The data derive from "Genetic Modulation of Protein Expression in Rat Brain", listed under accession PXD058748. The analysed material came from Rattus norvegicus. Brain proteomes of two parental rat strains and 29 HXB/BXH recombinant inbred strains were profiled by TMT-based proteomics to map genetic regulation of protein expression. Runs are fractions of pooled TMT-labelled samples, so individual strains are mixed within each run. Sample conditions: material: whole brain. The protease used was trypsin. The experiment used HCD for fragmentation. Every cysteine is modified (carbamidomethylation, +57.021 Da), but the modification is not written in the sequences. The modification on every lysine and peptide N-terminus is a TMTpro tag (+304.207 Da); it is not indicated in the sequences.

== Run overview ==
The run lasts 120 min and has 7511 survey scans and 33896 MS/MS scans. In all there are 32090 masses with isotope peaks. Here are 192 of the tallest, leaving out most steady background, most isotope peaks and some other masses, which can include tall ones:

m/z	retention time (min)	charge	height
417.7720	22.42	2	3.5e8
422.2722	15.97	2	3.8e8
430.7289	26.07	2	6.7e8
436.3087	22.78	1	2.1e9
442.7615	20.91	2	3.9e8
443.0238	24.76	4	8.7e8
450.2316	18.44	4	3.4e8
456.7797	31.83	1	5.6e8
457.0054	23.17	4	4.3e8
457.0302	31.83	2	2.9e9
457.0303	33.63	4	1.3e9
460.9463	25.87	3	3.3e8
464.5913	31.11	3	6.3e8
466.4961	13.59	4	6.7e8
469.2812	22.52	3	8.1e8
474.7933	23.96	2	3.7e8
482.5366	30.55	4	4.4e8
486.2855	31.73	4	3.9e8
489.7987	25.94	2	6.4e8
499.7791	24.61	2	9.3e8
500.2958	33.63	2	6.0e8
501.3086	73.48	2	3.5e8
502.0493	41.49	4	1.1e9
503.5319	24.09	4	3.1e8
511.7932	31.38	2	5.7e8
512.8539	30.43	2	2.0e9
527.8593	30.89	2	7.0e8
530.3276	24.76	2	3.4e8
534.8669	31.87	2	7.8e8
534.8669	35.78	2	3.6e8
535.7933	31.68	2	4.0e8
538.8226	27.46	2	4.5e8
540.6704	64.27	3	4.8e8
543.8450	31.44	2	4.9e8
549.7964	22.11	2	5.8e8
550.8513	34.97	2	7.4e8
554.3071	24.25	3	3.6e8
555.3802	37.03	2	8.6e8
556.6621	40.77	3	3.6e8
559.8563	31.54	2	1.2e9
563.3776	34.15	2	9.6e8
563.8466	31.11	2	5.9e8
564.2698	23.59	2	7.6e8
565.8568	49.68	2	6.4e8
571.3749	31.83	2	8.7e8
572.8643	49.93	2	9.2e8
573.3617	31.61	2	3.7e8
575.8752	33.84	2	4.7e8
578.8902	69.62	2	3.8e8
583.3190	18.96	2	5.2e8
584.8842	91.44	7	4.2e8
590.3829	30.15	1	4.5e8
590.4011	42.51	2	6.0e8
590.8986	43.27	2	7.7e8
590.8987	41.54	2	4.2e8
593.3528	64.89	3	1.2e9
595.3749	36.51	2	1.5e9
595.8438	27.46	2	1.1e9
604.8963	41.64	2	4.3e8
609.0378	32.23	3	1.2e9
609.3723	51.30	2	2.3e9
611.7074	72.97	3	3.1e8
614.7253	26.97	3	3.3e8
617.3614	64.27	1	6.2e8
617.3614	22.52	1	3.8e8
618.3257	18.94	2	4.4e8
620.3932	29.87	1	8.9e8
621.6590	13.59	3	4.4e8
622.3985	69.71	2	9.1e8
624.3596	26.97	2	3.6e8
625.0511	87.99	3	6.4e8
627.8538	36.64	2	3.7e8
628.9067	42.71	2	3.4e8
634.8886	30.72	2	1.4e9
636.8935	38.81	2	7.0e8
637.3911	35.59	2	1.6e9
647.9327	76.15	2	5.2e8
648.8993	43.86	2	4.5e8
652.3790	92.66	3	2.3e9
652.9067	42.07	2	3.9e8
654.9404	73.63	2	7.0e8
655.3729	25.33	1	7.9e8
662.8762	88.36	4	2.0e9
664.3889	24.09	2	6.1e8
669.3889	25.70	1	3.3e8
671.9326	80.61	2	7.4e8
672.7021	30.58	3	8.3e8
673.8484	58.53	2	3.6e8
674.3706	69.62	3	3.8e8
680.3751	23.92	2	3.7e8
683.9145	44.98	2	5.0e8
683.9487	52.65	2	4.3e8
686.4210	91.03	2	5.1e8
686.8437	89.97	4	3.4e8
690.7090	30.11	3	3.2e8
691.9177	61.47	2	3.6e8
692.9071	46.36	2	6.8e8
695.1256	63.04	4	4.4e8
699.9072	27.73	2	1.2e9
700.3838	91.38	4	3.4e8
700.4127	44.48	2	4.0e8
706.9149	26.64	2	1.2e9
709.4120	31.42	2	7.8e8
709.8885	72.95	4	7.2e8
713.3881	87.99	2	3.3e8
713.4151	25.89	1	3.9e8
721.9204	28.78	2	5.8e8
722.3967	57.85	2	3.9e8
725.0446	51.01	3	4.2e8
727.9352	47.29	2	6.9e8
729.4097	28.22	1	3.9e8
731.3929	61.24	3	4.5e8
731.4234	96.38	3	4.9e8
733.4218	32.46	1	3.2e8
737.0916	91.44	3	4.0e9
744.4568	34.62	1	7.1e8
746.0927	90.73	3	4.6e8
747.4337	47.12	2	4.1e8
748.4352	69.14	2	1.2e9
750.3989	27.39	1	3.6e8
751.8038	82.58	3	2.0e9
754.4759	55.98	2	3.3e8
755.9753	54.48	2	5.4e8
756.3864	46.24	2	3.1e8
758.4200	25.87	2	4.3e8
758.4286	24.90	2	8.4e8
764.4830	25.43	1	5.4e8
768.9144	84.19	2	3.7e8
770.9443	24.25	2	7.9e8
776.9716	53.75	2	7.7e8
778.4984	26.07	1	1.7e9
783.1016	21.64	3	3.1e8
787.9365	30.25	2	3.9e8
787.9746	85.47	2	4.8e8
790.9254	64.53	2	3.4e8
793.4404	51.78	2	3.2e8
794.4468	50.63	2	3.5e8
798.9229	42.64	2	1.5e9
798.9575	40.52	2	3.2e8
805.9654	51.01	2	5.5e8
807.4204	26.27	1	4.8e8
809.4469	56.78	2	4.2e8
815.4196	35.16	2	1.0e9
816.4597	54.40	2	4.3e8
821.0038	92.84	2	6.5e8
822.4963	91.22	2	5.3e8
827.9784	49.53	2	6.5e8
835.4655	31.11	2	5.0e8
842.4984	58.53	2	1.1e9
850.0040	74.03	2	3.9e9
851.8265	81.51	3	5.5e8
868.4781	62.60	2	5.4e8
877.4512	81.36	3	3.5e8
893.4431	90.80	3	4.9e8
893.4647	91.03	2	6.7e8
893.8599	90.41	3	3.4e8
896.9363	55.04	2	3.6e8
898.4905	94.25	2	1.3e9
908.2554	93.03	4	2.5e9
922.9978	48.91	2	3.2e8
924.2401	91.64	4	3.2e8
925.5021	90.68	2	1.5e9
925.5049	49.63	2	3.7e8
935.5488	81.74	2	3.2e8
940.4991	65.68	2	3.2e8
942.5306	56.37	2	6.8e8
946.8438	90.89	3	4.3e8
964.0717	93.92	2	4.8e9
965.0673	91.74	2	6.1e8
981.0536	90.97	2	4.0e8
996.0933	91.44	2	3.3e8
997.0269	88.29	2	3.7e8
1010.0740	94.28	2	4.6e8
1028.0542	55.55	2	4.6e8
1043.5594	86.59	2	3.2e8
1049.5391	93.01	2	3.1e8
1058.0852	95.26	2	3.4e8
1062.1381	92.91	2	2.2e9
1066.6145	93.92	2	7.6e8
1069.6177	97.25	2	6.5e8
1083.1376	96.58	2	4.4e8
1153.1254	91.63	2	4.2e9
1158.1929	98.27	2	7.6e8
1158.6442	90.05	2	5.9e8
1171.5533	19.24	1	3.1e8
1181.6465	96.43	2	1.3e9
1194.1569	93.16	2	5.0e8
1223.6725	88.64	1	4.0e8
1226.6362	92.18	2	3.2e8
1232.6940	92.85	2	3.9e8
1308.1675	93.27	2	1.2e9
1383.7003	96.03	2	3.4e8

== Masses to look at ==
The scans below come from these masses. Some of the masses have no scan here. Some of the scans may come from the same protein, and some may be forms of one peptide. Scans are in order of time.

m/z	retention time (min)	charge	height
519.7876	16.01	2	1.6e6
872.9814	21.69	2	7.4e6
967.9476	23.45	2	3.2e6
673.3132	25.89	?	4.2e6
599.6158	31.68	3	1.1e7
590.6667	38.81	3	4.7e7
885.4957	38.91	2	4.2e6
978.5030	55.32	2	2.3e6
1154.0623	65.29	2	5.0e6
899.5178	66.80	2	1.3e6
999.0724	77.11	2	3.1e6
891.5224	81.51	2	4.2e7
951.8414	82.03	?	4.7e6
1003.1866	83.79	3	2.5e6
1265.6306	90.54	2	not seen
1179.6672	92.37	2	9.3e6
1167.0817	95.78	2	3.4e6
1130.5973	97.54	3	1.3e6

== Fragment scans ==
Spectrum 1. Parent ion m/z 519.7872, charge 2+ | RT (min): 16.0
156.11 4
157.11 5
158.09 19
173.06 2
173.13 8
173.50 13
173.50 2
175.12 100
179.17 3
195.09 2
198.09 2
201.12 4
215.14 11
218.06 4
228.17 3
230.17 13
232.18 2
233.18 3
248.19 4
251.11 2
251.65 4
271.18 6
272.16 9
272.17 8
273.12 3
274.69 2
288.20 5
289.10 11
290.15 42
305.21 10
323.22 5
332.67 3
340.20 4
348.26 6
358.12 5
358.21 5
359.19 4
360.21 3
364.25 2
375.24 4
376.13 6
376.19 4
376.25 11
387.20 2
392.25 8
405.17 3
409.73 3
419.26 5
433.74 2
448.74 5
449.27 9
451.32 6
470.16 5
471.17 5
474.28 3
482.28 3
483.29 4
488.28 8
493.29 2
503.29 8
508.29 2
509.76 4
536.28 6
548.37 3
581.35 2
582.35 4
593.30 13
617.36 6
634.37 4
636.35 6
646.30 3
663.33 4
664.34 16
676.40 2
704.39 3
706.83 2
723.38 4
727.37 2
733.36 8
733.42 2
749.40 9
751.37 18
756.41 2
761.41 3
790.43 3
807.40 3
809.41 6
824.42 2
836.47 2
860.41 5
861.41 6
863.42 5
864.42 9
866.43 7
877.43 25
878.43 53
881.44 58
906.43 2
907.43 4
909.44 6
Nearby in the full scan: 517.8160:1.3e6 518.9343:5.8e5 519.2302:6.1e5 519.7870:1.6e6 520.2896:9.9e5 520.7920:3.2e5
Likeliest peptide: ACGASLR - secure
Source protein: Rho guanine nucleotide exchange factor 7 (Arhgef7, A0A8I6AP31)
Explained peaks: [(157.11, "y1-H2O"), (158.09, "y1-NH3"), (175.12, "y1"), (271.18, "y2-NH3"), (272.16, "internal ASL"), (288.20, "y2"), (289.10, "internal CGA"), (305.21, "whole tag"), (348.26, "a1"), (358.21, "y3-NH3"), (375.24, "y3"), (376.13, "internal CGAS"), (376.25, "b1"), (503.29, "y5"), (508.29, "a2"), (536.28, "b2"), (593.30, "b3"), (636.35, "a4"), (646.30, "y6-NH3"), (663.33, "y6"), (664.34, "b4"), (723.38, "a5"), (733.36, "b5-H2O"), (751.37, "b5")]

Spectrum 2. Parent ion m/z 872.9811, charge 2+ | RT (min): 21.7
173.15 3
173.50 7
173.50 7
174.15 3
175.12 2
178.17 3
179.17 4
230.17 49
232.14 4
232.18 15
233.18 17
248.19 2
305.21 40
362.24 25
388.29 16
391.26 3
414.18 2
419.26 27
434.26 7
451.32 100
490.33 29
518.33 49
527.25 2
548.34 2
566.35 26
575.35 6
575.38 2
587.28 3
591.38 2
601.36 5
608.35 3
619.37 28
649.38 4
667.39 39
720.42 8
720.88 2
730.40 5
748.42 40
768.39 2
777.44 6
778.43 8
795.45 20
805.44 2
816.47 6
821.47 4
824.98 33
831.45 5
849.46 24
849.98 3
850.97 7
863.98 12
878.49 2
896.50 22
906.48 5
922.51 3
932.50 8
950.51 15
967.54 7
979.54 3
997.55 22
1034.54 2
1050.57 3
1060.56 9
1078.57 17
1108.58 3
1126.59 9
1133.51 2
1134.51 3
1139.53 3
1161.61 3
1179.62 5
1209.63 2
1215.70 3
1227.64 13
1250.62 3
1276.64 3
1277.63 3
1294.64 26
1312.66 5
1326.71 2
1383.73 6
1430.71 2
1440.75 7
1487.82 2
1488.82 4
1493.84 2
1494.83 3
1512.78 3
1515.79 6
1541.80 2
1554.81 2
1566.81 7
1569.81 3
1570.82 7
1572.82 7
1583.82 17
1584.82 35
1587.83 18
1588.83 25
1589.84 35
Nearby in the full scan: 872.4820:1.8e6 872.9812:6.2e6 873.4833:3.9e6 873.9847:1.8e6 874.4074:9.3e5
Likeliest peptide: GGVTETTQTDK - secure
Source protein: BAG family molecular chaperone regulator 3 (Bag3, A6IA08)
Explained peaks: [(305.21, "whole tag"), (362.24, "b1"), (391.26, "a2"), (419.26, "b2"), (451.32, "y1"), (490.33, "a3"), (518.33, "b3"), (548.34, "y2-H2O"), (566.35, "y2"), (591.38, "a4"), (601.36, "b4-H2O"), (619.37, "b4"), (649.38, "y3-H2O"), (667.39, "y3"), (720.42, "a5"), (730.40, "b5-H2O"), (748.42, "b5"), (777.44, "y4-H2O"), (778.43, "y4-NH3"), (795.45, "y4"), (821.47, "a6"), (831.45, "b6-H2O"), (849.46, "b6"), (863.98, "parent-H2O^2"), (878.49, "y5-H2O"), (896.50, "y5"), (922.51, "a7"), (932.50, "b7-H2O"), (950.51, "b7"), (979.54, "y6-H2O"), (997.55, "y6"), (1050.57, "a8"), (1060.56, "b8-H2O"), (1078.57, "b8"), (1108.58, "y7-H2O"), (1126.59, "y7"), (1161.61, "b9-H2O"), (1179.62, "b9"), (1209.63, "y8-H2O"), (1227.64, "y8"), (1276.64, "b10-H2O"), (1277.63, "b10-NH3"), (1294.64, "b10"), (1326.71, "y9"), (1383.73, "y10")]

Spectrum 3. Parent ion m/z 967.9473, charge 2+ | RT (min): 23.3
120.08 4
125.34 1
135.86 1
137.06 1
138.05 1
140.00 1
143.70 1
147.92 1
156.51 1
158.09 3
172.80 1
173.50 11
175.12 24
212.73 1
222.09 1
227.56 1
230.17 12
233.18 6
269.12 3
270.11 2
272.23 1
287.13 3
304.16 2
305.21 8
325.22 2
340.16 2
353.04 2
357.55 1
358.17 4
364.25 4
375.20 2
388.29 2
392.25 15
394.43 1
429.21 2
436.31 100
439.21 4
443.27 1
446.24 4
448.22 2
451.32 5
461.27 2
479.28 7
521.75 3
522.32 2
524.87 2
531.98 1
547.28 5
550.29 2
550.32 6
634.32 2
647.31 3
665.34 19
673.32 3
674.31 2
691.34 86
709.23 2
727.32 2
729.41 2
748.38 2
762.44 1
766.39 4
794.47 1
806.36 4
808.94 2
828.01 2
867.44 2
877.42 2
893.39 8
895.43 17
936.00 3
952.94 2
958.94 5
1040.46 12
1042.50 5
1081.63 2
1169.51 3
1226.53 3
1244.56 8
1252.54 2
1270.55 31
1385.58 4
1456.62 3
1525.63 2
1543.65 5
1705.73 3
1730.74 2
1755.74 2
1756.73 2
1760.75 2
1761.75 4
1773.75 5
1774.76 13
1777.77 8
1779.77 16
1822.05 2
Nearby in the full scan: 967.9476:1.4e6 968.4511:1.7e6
Likeliest peptide: SSADTEFSDGSTAAER - secure
Source protein: 3'-5' RNA helicase YTHDC2 (Ythdc2, A0A8I5ZKH1)
Explained peaks: [(120.08, "immonium F"), (158.09, "y1-NH3"), (175.12, "y1"), (287.13, "y2-NH3"), (304.16, "y2"), (305.21, "whole tag"), (358.17, "y3-NH3"), (364.25, "a1"), (375.20, "y3"), (392.25, "b1"), (429.21, "y4-NH3"), (446.24, "y4"), (461.27, "b2-H2O"), (479.28, "b2"), (522.32, "a3"), (547.28, "y5"), (550.32, "b3"), (634.32, "y6"), (665.34, "b4"), (673.32, "y7-H2O"), (674.31, "y7-NH3"), (691.34, "y7"), (748.38, "b5-H2O"), (766.39, "b5"), (806.36, "y8"), (867.44, "a6"), (877.42, "b6-H2O"), (893.39, "y9"), (895.43, "b6"), (958.94, "parent-H2O^2"), (1040.46, "y10"), (1042.50, "b7"), (1169.51, "y11"), (1244.56, "b9"), (1252.54, "y12-H2O"), (1270.55, "y12"), (1385.58, "y13"), (1456.62, "y14"), (1543.65, "y15")]

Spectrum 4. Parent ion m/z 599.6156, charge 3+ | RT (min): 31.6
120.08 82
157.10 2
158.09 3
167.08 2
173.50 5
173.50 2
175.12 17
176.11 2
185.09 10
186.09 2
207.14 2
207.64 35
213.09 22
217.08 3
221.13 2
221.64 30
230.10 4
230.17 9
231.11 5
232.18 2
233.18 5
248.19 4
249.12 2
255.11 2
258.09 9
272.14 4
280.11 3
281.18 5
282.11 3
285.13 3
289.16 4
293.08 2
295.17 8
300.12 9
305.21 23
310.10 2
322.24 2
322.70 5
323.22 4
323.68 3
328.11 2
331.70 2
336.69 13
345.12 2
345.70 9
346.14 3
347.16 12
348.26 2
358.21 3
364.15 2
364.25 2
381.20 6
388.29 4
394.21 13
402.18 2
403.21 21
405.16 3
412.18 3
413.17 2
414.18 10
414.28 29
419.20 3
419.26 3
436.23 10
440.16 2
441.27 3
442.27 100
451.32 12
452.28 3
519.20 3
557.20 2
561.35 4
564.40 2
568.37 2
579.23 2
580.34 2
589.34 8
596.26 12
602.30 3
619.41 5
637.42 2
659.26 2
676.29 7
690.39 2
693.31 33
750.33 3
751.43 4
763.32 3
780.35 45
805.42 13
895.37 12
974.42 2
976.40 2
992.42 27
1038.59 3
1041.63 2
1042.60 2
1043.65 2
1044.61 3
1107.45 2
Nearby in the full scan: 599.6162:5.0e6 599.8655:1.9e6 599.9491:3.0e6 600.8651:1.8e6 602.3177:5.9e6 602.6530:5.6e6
Likeliest peptide: HFTDPDSPCFNR - secure
Source protein: E3 ubiquitin-protein ligase RNF14 (Rnf14, A6J3G1)
Explained peaks: [(120.08, "immonium F"), (157.10, "internal SP-CO"), (158.09, "y1-NH3"), (167.08, "internal SP-H2O"), (175.12, "y1"), (185.09, "internal SP"), (213.09, "internal DP"), (217.08, "internal TD"), (221.13, "internal FT-CO"), (221.64, "b1^2"), (230.10, "internal PC-CO"), (231.11, "internal FT-H2O"), (249.12, "internal FT"), (258.09, "internal PC"), (272.14, "y2-NH3"), (282.11, "internal PDS-H2O"), (289.16, "y2"), (295.17, "b2^2"), (300.12, "internal PDS"), (305.21, "whole tag"), (328.11, "internal DPD"), (336.69, "b3-H2O^2"), (345.12, "internal SPC"), (345.70, "b3^2"), (346.14, "internal FTD-H2O"), (347.16, "y5^2"), (364.15, "internal FTD"), (394.21, "b4-H2O^2"), (403.21, "b4^2"), (405.16, "internal PCF"), (414.28, "a1"), (419.20, "y3-NH3"), (436.23, "y3"), (442.27, "b1"), (519.20, "internal PCFN"), (557.20, "internal PDSPC"), (561.35, "a2"), (579.23, "y4-NH3"), (589.34, "b2"), (596.26, "y4"), (676.29, "y5-NH3"), (690.39, "b3"), (693.31, "y5"), (763.32, "y6-NH3"), (780.35, "y6"), (805.42, "b4"), (895.37, "y7"), (974.42, "y8-H2O"), (992.42, "y8"), (1107.45, "y9")]

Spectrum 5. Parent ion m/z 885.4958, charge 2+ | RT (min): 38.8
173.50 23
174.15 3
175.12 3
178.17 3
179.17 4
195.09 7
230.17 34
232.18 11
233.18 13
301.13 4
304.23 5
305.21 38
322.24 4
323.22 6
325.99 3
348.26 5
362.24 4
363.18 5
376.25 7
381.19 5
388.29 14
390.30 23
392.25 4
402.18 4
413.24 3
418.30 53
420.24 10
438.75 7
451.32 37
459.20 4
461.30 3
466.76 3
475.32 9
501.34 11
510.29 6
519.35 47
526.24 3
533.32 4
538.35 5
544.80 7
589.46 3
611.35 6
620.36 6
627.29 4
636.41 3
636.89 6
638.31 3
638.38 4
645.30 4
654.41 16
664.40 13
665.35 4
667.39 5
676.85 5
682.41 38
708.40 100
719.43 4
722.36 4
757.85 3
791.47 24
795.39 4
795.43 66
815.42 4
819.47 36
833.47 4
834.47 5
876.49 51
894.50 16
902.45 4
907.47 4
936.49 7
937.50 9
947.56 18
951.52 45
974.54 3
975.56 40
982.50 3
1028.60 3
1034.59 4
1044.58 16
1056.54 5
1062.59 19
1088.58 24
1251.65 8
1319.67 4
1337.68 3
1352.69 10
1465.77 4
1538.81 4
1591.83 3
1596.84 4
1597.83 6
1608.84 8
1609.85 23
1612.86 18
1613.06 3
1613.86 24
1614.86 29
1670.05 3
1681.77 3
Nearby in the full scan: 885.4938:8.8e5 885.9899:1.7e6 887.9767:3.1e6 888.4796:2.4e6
Likeliest peptide: LTYHGVSPCK - secure
Source protein: E3 ubiquitin-protein ligase RNF14 (Rnf14, A6J3G1)
Explained peaks: [(195.09, "internal HG"), (301.13, "internal YH"), (305.21, "whole tag"), (381.19, "internal HGVS"), (390.30, "a1"), (402.18, "internal TYH"), (418.30, "b1"), (438.75, "b5^2"), (451.32, "y1"), (459.20, "internal TYHG"), (501.34, "b2-H2O"), (519.35, "b2"), (544.80, "y7^2"), (611.35, "y2"), (654.41, "a3"), (664.40, "b3-H2O"), (676.85, "y9^2"), (682.41, "b3"), (708.40, "y3"), (791.47, "a4"), (795.43, "y4"), (819.47, "b4"), (876.49, "b5"), (894.50, "y5"), (947.56, "a6"), (951.52, "y6"), (975.56, "b6"), (1034.59, "a7"), (1044.58, "b7-H2O"), (1062.59, "b7"), (1088.58, "y7"), (1251.65, "y8"), (1319.67, "b9"), (1352.69, "y9")]

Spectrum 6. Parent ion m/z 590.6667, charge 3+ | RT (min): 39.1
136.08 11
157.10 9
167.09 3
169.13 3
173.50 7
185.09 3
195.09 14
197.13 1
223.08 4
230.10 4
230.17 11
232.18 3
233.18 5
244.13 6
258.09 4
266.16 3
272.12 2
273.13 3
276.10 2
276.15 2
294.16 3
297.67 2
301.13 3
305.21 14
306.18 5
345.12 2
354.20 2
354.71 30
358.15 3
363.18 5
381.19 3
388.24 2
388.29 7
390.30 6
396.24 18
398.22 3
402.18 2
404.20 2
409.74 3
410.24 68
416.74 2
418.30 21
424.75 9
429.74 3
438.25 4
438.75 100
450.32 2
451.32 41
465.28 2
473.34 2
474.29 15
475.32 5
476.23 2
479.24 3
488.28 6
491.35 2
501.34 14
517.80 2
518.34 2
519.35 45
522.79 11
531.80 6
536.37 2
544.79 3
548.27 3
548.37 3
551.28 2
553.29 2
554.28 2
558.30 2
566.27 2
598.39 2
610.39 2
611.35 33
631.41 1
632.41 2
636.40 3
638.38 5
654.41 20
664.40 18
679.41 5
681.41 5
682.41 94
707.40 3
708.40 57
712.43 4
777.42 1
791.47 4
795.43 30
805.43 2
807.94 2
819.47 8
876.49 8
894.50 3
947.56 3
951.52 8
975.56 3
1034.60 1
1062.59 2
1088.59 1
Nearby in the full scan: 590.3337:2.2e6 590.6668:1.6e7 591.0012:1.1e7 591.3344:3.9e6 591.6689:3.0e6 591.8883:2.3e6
The same neutral mass as scan 5, at another charge and at about the same time. The peaks in common include that scan's y1, y2, y3, y4, y5, y6, y7 and y7^2.
Likeliest peptide: LTYHGVSPCK - secure
Source protein: E3 ubiquitin-protein ligase RNF14 (Rnf14, A6J3G1)
Explained peaks: [(136.08, "immonium Y"), (157.10, "internal GV"), (167.09, "internal HG-CO"), (185.09, "internal SP"), (195.09, "internal HG"), (230.10, "internal PC-CO"), (244.13, "internal GVS"), (258.09, "internal PC"), (273.13, "internal YH-CO"), (294.16, "internal HGV"), (297.67, "y2-NH3^2"), (301.13, "internal YH"), (305.21, "whole tag"), (306.18, "y2^2"), (345.12, "internal SPC"), (354.71, "y3^2"), (358.15, "internal YHG"), (381.19, "internal HGVS"), (390.30, "a1"), (398.22, "y4^2"), (402.18, "internal TYH"), (410.24, "b4^2"), (418.30, "b1"), (429.74, "b5-H2O^2"), (438.75, "b5^2"), (451.32, "y1"), (488.28, "b6^2"), (491.35, "a2"), (501.34, "b2-H2O"), (519.35, "b2"), (522.79, "b7-H2O^2"), (531.80, "b7^2"), (544.79, "y7^2"), (611.35, "y2"), (654.41, "a3"), (664.40, "b3-H2O"), (682.41, "b3"), (708.40, "y3"), (777.42, "y4-H2O"), (791.47, "a4"), (795.43, "y4"), (819.47, "b4"), (876.49, "b5"), (894.50, "y5"), (947.56, "a6"), (951.52, "y6"), (975.56, "b6"), (1034.60, "a7"), (1062.59, "b7"), (1088.59, "y7")]

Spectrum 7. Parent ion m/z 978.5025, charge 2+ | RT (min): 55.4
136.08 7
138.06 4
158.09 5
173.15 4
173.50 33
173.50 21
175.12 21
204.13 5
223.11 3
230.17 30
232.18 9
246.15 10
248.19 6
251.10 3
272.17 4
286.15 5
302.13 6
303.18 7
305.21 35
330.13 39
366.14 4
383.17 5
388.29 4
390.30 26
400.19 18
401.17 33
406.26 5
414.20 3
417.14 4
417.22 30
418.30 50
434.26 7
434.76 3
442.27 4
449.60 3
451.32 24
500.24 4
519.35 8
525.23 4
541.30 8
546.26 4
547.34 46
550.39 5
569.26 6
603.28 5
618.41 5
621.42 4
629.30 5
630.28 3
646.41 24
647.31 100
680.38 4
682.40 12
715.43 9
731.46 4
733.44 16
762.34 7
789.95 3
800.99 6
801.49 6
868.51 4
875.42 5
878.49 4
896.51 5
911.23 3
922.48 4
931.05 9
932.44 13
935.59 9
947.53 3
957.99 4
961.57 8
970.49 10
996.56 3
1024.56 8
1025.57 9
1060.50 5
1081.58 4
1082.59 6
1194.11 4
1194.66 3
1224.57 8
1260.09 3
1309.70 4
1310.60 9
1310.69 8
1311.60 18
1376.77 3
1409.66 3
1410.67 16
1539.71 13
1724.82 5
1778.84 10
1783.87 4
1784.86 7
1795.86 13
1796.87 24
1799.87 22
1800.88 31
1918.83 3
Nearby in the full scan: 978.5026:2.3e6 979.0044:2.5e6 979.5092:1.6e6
Likeliest peptide: LEVSYQGLDTENQR - secure
Source protein: Coiled coil domain containing 88A (Ccdc88a, A0ABK0LW68)
Explained peaks: [(136.08, "immonium Y"), (158.09, "y1-NH3"), (175.12, "y1"), (223.11, "internal SY-CO"), (251.10, "internal SY"), (286.15, "y2-NH3"), (303.18, "y2"), (305.21, "whole tag"), (390.30, "a1"), (400.19, "y3-NH3"), (414.20, "internal QGLD"), (417.22, "y3"), (418.30, "b1"), (519.35, "a2"), (546.26, "y4"), (547.34, "b2"), (603.28, "y10-H2O^2"), (618.41, "a3"), (629.30, "y5-H2O"), (630.28, "y5-NH3"), (646.41, "b3"), (647.31, "y5"), (715.43, "b4-H2O"), (733.44, "b4"), (762.34, "y6"), (868.51, "a5"), (875.42, "y7"), (878.49, "b5-H2O"), (896.51, "b5"), (932.44, "y8"), (996.56, "a6"), (1024.56, "b6"), (1025.57, "b6+i"), (1060.50, "y9"), (1081.58, "b7"), (1194.66, "b8"), (1309.70, "b9"), (1310.60, "y11"), (1409.66, "y12")]

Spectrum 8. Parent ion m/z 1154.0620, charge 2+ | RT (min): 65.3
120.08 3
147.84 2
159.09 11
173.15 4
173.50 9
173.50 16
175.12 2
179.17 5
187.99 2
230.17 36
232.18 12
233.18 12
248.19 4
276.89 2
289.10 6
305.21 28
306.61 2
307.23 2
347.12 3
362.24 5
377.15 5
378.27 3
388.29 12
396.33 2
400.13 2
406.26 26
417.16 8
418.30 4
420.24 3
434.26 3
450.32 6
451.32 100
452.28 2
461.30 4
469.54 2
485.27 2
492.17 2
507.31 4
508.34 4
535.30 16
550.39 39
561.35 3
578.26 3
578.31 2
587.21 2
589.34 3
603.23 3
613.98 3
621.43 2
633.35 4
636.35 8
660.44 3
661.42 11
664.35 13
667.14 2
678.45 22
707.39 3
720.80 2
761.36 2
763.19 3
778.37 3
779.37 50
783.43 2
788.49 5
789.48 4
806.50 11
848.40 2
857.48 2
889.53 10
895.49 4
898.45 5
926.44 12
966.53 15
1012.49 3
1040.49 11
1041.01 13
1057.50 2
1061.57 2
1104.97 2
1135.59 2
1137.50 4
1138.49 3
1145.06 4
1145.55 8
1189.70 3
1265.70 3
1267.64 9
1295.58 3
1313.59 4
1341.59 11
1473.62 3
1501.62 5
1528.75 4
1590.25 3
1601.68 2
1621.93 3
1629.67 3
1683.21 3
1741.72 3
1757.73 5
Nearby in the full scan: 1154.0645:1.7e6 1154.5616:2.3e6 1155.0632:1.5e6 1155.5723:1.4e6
Likeliest peptide: TEEDFNDWCQQVK - secure
Source protein: Cysteine protease ATG4B (Atg4b, A0A0G2QC33)
Explained peaks: [(120.08, "immonium F"), (159.09, "immonium W"), (289.10, "internal CQ"), (305.21, "whole tag"), (347.12, "internal WC"), (377.15, "internal DFN"), (378.27, "a1"), (406.26, "b1"), (417.16, "internal CQQ"), (451.32, "y1"), (492.17, "internal DFND"), (507.31, "a2"), (535.30, "b2"), (550.39, "y2"), (603.23, "internal WCQQ"), (636.35, "a3"), (660.44, "y3-H2O"), (661.42, "y3-NH3"), (664.35, "b3"), (678.45, "y3"), (761.36, "b4-H2O"), (779.37, "b4"), (788.49, "y4-H2O"), (789.48, "y4-NH3"), (806.50, "y4"), (898.45, "a5"), (926.44, "b5"), (966.53, "y5"), (1012.49, "a6"), (1040.49, "b6"), (1135.59, "y6-NH3"), (1137.50, "b7-H2O"), (1138.49, "b7-NH3"), (1145.06, "parent-H2O^2"), (1145.55, "parent-NH3^2"), (1267.64, "y7"), (1313.59, "a8"), (1341.59, "b8"), (1473.62, "a9"), (1501.62, "b9"), (1528.75, "y9"), (1601.68, "a10"), (1629.67, "b10"), (1757.73, "b11")]

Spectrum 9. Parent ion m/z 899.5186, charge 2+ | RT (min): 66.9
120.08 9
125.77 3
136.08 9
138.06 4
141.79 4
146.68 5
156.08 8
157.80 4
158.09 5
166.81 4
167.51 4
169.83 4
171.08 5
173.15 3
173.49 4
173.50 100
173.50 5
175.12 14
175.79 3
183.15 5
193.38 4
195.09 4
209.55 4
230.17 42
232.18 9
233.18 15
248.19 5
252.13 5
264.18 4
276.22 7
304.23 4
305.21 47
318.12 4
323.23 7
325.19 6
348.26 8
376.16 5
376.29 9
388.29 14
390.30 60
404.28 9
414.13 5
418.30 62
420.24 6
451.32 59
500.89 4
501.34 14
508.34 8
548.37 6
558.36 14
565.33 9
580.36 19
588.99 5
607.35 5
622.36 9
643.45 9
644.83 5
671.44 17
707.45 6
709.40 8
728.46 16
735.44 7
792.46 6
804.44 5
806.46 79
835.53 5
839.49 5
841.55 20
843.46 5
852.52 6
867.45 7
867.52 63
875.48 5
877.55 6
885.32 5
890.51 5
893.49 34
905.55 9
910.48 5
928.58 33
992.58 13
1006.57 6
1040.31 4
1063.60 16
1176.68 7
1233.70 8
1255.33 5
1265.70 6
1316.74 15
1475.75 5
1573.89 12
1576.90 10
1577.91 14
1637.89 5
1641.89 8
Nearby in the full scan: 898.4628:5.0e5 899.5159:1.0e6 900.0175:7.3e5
Likeliest peptide: IM[Oxidation]GLGLSPEEK - secure
Source protein: Apoptosis-inducing factor 1, mitochondrial (Aifm1, Q9JM53)
Explained peaks: [(305.21, "whole tag"), (390.30, "a1"), (418.30, "b1"), (451.32, "y1"), (501.34, "b2-CH4SO"), (558.36, "b3-CH4SO"), (565.33, "b2"), (580.36, "y2"), (622.36, "b3"), (671.44, "b4-CH4SO"), (707.45, "a4"), (709.40, "y3"), (728.46, "b5-CH4SO"), (735.44, "b4"), (792.46, "b5"), (806.46, "y4"), (841.55, "b6-CH4SO"), (867.52, "parent-CH4SO^2"), (875.48, "y5-H2O"), (877.55, "a6"), (890.51, "parent-H2O^2"), (893.49, "y5"), (905.55, "b6"), (928.58, "b7-CH4SO"), (992.58, "b7"), (1006.57, "y6"), (1063.60, "y7"), (1176.68, "y8"), (1233.70, "y9"), (1316.74, "y10-CH4SO")]

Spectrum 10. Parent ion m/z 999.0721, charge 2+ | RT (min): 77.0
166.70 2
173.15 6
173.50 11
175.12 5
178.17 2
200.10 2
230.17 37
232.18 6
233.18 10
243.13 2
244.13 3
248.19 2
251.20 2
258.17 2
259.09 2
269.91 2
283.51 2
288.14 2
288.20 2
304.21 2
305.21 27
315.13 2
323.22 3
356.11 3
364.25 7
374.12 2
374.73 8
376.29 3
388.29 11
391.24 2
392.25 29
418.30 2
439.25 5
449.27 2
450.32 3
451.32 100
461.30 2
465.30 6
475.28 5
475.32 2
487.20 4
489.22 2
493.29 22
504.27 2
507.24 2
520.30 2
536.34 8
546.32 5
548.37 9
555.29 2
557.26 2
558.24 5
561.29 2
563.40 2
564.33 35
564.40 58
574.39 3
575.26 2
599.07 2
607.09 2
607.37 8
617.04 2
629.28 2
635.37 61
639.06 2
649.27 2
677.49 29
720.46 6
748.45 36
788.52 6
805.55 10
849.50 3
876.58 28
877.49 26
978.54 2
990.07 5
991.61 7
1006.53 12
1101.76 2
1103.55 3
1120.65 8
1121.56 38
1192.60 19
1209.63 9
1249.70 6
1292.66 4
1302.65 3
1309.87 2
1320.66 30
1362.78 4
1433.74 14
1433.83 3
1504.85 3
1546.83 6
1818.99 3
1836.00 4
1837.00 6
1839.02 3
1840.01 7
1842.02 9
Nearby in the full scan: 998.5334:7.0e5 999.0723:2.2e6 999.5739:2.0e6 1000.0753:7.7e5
Likeliest peptide: STAALEEDAQILK - secure
Source protein: Rho guanine nucleotide exchange factor 7 (Arhgef7, A0A8I6AP31) (or a close relative)
Explained peaks: [(200.10, "internal AQ"), (243.13, "internal LE"), (244.13, "internal TAA"), (259.09, "internal EE"), (305.21, "whole tag"), (315.13, "internal DAQ"), (356.11, "internal EED-H2O"), (364.25, "a1"), (374.12, "internal EED"), (392.25, "b1"), (451.32, "y1"), (465.30, "a2"), (475.28, "b2-H2O"), (487.20, "internal LEED"), (493.29, "b2"), (536.34, "a3"), (546.32, "b3-H2O"), (564.33, "b3"), (564.40, "y2"), (607.37, "a4"), (635.37, "b4"), (677.49, "y3"), (720.46, "a5"), (748.45, "b5"), (788.52, "y4-NH3"), (805.55, "y4"), (849.50, "a6"), (876.58, "y5"), (877.49, "b6"), (978.54, "a7"), (990.07, "parent-H2O^2"), (991.61, "y6"), (1006.53, "b7"), (1103.55, "b8-H2O"), (1120.65, "y7"), (1121.56, "b8"), (1192.60, "b9"), (1249.70, "y8"), (1292.66, "a10"), (1302.65, "b10-H2O"), (1320.66, "b10"), (1362.78, "y9"), (1433.74, "b11"), (1433.83, "y10"), (1504.85, "y11"), (1546.83, "b12")]

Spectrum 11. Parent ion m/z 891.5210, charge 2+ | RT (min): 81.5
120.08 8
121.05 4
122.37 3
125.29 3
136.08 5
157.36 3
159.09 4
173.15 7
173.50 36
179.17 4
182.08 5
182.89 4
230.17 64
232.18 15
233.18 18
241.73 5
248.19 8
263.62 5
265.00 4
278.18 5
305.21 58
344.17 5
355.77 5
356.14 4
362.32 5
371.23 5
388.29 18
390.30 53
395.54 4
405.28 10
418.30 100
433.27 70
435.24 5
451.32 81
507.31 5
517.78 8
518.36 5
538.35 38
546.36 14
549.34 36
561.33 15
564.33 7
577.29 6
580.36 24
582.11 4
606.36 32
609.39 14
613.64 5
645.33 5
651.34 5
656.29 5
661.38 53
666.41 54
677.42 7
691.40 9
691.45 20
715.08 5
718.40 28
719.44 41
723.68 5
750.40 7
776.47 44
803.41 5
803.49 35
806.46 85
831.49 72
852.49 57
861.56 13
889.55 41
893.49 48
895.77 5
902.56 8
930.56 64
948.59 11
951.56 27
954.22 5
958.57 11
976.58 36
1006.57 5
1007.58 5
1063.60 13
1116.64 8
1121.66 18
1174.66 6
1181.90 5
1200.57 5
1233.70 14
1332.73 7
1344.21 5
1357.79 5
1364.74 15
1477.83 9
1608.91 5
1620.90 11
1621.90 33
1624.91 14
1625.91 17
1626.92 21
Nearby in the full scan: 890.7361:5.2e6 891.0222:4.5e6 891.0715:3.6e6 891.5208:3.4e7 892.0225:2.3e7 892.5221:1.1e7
Compared with scan 9, this peptide measures about 16.00 Da lighter. Shared peaks include that scan's b1, y1, y2, y4, y5, y6, y7 and y9. Shifted by that mass: that scan's b2 to 549.34, b3 to 606.36, b4 to 719.44, b5 to 776.47, b6 to 889.55.
Likeliest peptide: IMGLGLSPEEK - secure
Source protein: Apoptosis-inducing factor 1, mitochondrial (Aifm1, Q9JM53)
Explained peaks: [(305.21, "whole tag"), (356.14, "internal PEE"), (371.23, "internal LGLS"), (390.30, "a1"), (418.30, "b1"), (451.32, "y1"), (549.34, "b2"), (580.36, "y2"), (606.36, "b3"), (691.40, "y3-H2O"), (691.45, "a4"), (719.44, "b4"), (776.47, "b5"), (806.46, "y4"), (861.56, "a6"), (889.55, "b6"), (893.49, "y5"), (948.59, "a7"), (958.57, "b7-H2O"), (976.58, "b7"), (1006.57, "y6"), (1007.58, "y6+i"), (1063.60, "y7"), (1233.70, "y9"), (1364.74, "y10")]

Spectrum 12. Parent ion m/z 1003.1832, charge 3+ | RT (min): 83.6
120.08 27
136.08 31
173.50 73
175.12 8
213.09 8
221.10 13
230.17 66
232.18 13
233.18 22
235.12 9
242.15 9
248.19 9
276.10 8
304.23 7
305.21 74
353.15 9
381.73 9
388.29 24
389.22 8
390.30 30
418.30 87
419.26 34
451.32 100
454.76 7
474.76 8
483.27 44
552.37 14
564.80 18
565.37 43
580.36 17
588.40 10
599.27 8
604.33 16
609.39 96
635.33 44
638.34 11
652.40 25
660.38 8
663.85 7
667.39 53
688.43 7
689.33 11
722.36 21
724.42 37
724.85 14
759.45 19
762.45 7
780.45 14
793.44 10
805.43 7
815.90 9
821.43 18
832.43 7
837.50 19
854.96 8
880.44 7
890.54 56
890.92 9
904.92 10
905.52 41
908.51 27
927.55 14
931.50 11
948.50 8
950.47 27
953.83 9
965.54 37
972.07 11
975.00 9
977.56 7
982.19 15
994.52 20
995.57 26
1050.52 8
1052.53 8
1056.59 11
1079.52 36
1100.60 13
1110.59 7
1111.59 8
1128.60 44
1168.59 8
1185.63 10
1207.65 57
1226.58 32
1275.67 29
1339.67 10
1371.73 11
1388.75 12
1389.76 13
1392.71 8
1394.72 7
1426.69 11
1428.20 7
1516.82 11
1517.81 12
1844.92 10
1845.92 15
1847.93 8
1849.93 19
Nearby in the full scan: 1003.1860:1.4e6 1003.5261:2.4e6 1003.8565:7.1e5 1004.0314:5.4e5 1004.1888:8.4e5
Likeliest peptide: LFSQQGYFLQM[Oxidation]HPDGTIDGTK - secure
Source protein: Fibroblast growth factor 12 (Fgf12, P61150)
Explained peaks: [(120.08, "immonium F"), (136.08, "immonium Y"), (213.09, "internal PD"), (235.12, "internal HP"), (242.15, "internal LQ"), (276.10, "internal QM[Oxidation]"), (305.21, "whole tag"), (389.22, "internal FLQ"), (390.30, "a1"), (418.30, "b1"), (419.26, "y5^2"), (451.32, "y1"), (552.37, "y2"), (565.37, "b2"), (599.27, "internal PDGTID"), (604.33, "y9^2"), (609.39, "y3"), (652.40, "b3"), (663.85, "y10-H2O^2"), (724.42, "y4"), (762.45, "b4-H2O"), (780.45, "b4"), (837.50, "y5"), (908.51, "b5"), (965.54, "b6"), (977.56, "y7-H2O"), (995.57, "y7"), (1050.52, "y16^2"), (1100.60, "a7"), (1110.59, "y8"), (1111.59, "y8+i"), (1128.60, "b7"), (1207.65, "y9"), (1275.67, "b8"), (1371.73, "b9-NH3"), (1388.75, "b9"), (1389.76, "b9+i"), (1516.82, "b10"), (1517.81, "b10+i")]

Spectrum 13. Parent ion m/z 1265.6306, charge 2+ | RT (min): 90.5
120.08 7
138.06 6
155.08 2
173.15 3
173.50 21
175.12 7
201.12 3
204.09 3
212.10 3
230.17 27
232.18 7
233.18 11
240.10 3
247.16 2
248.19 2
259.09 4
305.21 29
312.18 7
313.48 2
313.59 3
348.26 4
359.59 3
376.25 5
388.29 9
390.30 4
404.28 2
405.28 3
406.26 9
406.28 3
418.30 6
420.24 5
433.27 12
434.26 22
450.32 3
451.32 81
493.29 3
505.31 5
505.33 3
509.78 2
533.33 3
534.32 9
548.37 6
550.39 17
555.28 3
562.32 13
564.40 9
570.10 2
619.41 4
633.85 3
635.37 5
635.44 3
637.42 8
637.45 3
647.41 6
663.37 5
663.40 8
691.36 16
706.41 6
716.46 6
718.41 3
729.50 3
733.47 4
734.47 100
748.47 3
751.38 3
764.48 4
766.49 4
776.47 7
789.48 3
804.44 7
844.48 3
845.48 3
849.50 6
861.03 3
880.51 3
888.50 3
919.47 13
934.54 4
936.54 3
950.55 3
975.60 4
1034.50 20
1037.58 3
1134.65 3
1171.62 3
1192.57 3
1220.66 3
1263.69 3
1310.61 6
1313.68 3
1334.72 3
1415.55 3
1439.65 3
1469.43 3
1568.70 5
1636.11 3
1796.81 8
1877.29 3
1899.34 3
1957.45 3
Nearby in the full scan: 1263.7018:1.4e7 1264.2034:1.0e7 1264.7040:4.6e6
Likeliest peptide: EQELDDFEEELDPSVK - probable
Source protein: ATP-binding cassette, subfamily A (ABC1), member 8a (Abca8a, D3ZCF8)
Explained peaks: [(120.08, "immonium F"), (259.09, "internal EE"), (305.21, "whole tag"), (406.26, "a1"), (434.26, "b1"), (451.32, "y1"), (534.32, "a2"), (550.39, "y2"), (562.32, "b2"), (619.41, "y3-H2O"), (637.42, "y3"), (663.37, "a3"), (691.36, "b3"), (716.46, "y4-H2O"), (734.47, "y4"), (804.44, "b4"), (849.50, "y5"), (919.47, "b5"), (1034.50, "b6"), (1220.66, "y8"), (1310.61, "b8"), (1439.65, "b9"), (1568.70, "b10"), (1796.81, "b12")]

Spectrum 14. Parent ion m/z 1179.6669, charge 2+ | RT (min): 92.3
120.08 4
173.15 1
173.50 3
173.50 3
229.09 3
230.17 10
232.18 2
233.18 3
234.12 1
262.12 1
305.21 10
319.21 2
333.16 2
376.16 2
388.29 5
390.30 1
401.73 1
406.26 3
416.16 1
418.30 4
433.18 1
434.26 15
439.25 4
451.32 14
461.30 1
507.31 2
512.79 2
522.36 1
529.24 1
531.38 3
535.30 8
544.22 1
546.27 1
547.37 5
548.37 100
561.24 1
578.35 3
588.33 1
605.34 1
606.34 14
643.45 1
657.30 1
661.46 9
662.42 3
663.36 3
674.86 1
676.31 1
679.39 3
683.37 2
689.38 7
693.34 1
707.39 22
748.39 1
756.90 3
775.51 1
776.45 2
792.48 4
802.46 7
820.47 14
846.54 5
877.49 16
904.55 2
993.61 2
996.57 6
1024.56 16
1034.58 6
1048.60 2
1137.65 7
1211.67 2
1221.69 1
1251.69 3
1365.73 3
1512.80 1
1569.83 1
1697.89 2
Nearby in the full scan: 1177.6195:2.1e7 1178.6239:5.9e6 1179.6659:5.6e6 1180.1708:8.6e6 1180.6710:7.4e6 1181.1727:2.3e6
Likeliest peptide: ETATIGFINNFGQIPK - secure
Source protein: WD repeat and FYVE domain-containing protein 3 (Wdfy3, A0A8I6A7K7)
Explained peaks: [(120.08, "immonium F"), (229.09, "internal NN"), (234.12, "internal NF-CO"), (262.12, "internal NF"), (305.21, "whole tag"), (333.16, "internal FGQ"), (376.16, "internal NNF"), (406.26, "a1"), (433.18, "internal NNFG"), (434.26, "b1"), (451.32, "y1"), (507.31, "a2"), (535.30, "b2"), (548.37, "y2"), (578.35, "a3"), (588.33, "b3-H2O"), (606.34, "b3"), (643.45, "y3-H2O"), (661.46, "y3"), (679.39, "a4"), (689.38, "b4-H2O"), (707.39, "b4"), (792.48, "a5"), (802.46, "b5-H2O"), (820.47, "b5"), (846.54, "y5"), (877.49, "b6"), (993.61, "y6"), (996.57, "a7"), (1024.56, "b7"), (1137.65, "b8"), (1221.69, "y8"), (1251.69, "b9"), (1365.73, "b10"), (1512.80, "b11"), (1569.83, "b12"), (1697.89, "b13")]

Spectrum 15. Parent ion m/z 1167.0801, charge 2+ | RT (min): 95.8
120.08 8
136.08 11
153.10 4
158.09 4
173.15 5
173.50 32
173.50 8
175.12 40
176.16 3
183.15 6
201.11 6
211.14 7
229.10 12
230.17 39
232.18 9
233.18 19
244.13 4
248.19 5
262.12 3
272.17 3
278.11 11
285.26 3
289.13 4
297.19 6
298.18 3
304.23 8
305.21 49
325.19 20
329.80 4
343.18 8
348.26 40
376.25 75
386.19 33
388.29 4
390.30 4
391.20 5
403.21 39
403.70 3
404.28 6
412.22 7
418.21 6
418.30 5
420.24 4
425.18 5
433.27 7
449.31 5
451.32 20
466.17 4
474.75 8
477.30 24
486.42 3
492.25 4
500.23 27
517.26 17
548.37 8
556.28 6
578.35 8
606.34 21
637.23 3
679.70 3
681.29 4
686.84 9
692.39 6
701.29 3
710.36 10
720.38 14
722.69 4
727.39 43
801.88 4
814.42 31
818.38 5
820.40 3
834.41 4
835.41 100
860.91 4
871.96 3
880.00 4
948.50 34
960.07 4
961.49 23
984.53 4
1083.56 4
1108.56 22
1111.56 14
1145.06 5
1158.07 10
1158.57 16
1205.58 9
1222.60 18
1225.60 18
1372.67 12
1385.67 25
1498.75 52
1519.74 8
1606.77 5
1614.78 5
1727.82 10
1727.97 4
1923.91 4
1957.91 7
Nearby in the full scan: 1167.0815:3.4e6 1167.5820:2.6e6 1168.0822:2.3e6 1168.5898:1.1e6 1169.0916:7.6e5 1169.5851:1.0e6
Likeliest peptide: ATENDIYNFFSPLNPMR - secure
Source protein: Heterogeneous nuclear ribonucleoprotein H2 (Hnrnph2, Q6AY09)
Explained peaks: [(120.08, "immonium F"), (136.08, "immonium Y"), (158.09, "y1-NH3"), (175.12, "y1"), (183.15, "internal PL-CO"), (201.11, "internal PM-CO"), (211.14, "internal PL"), (229.10, "internal PM"), (262.12, "internal NF"), (278.11, "internal YN"), (289.13, "y2-NH3"), (298.18, "internal SPL"), (305.21, "whole tag"), (325.19, "internal PLN"), (348.26, "a1"), (376.25, "b1"), (386.19, "y3-NH3"), (391.20, "internal IYN"), (403.21, "y3"), (412.22, "internal SPLN"), (425.18, "internal YNF"), (449.31, "a2"), (477.30, "b2"), (500.23, "y4-NH3"), (517.26, "y4"), (578.35, "a3"), (606.34, "b3"), (692.39, "a4"), (710.36, "y6-NH3"), (720.38, "b4"), (727.39, "y6"), (814.42, "y7"), (818.38, "b5-NH3"), (835.41, "b5"), (948.50, "b6"), (961.49, "y8"), (1083.56, "a7"), (1108.56, "y9"), (1111.56, "b7"), (1158.07, "parent-H2O^2"), (1158.57, "parent-NH3^2"), (1205.58, "y10-NH3"), (1222.60, "y10"), (1225.60, "b8"), (1372.67, "b9"), (1385.67, "y11"), (1498.75, "y12"), (1519.74, "b10"), (1606.77, "b11"), (1727.82, "y14"), (1957.91, "y16")]

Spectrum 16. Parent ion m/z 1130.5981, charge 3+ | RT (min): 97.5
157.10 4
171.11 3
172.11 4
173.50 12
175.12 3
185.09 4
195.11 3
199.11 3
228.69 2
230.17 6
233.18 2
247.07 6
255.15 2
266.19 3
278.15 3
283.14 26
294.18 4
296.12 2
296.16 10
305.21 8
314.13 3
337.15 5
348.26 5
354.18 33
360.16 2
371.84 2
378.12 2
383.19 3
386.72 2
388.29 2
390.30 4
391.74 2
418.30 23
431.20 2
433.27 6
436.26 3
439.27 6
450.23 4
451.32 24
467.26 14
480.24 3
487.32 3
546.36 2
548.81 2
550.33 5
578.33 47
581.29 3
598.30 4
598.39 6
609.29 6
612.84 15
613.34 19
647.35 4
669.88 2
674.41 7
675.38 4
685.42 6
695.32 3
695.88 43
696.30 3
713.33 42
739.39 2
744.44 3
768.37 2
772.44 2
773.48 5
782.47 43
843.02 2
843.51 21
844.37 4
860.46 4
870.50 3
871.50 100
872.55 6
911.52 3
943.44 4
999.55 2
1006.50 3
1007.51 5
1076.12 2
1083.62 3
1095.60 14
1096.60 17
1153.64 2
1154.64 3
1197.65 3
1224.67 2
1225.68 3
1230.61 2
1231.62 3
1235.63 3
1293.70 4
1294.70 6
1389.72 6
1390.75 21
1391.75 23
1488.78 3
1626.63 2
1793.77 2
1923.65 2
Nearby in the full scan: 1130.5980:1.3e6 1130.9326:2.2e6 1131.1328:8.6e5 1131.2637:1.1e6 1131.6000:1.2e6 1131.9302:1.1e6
Likeliest peptide: LCPPVPGQALMDMVVSPPTPSEPSFK - secure
Source protein: Alanine aminotransferase 1 (Gpt, P25409)
Explained peaks: [(157.10, "internal SP-CO"), (171.11, "internal PT-CO"), (185.09, "internal SP"), (195.11, "internal PP"), (199.11, "internal PT"), (247.07, "internal MD"), (278.15, "internal PPT-H2O"), (283.14, "internal PGQ"), (294.18, "internal PPV"), (296.12, "internal PSE-H2O"), (296.16, "internal PPT"), (305.21, "whole tag"), (314.13, "internal PSE"), (354.18, "internal PGQA"), (360.16, "internal LMD"), (378.12, "internal MDM"), (383.19, "internal SPPT"), (390.30, "a1"), (391.74, "y4^2"), (418.30, "b1"), (431.20, "internal ALMD"), (451.32, "y1"), (467.26, "internal PGQAL"), (480.24, "internal PPTPS"), (550.33, "a2"), (578.33, "b2"), (598.30, "internal PGQALM"), (598.39, "y2"), (609.29, "internal PPTPSE"), (647.35, "y9^2"), (675.38, "b3"), (685.42, "y3"), (695.88, "y10^2"), (739.39, "y11^2"), (744.44, "a4"), (772.44, "b4"), (782.47, "y4"), (843.51, "a5"), (871.50, "b5"), (911.52, "y5"), (1095.60, "y7"), (1096.60, "y7+i"), (1153.64, "b8"), (1154.64, "b8+i"), (1224.67, "b9"), (1225.68, "b9+i"), (1293.70, "y9"), (1294.70, "y9+i"), (1390.75, "y10"), (1391.75, "y10+i")]

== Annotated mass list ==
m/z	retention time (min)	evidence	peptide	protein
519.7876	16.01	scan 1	ACGASLR	Arhgef7
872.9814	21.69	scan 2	GGVTETTQTDK	Bag3
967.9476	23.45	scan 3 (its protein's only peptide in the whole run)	SSADTEFSDGSTAAER	Ythdc2 (rests on one peptide)
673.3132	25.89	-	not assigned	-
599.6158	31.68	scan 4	HFTDPDSPCFNR	Rnf14
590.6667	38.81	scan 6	LTYHGVSPCK	Rnf14
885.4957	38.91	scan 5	LTYHGVSPCK	Rnf14
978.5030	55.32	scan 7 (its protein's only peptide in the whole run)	LEVSYQGLDTENQR	Ccdc88a (rests on one peptide)
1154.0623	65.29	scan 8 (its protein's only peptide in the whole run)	TEEDFNDWCQQVK	Atg4b (rests on one peptide)
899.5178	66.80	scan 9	IM[Oxidation]GLGLSPEEK	Aifm1
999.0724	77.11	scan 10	STAALEEDAQILK	Arhgef7 (or a close relative)
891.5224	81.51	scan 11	IMGLGLSPEEK	Aifm1
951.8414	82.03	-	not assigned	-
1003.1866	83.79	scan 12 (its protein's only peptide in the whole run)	LFSQQGYFLQM[Oxidation]HPDGTIDGTK	Fgf12 (rests on one peptide)
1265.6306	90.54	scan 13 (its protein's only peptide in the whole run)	EQELDDFEEELDPSVK	Abca8a (rests on one peptide)
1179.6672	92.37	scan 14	ETATIGFINNFGQIPK	Wdfy3
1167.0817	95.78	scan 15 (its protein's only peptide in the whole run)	ATENDIYNFFSPLNPMR	Hnrnph2 (rests on one peptide)
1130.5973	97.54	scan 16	LCPPVPGQALMDMVVSPPTPSEPSFK	Gpt

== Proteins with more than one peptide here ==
- Scans 1 and 10: 2 peptides of Rho guanine nucleotide exchange factor 7 (Arhgef7, A0A8I6AP31). These scans cover residues 144-150 and 750-762 of its 930 residues. 1 of the peptides could also come from a close relative.
- Scans 4, 5 and 6: 2 peptides of E3 ubiquitin-protein ligase RNF14 (Rnf14, A6J3G1). These scans cover residues 347-356 and 450-461 of its 479 residues.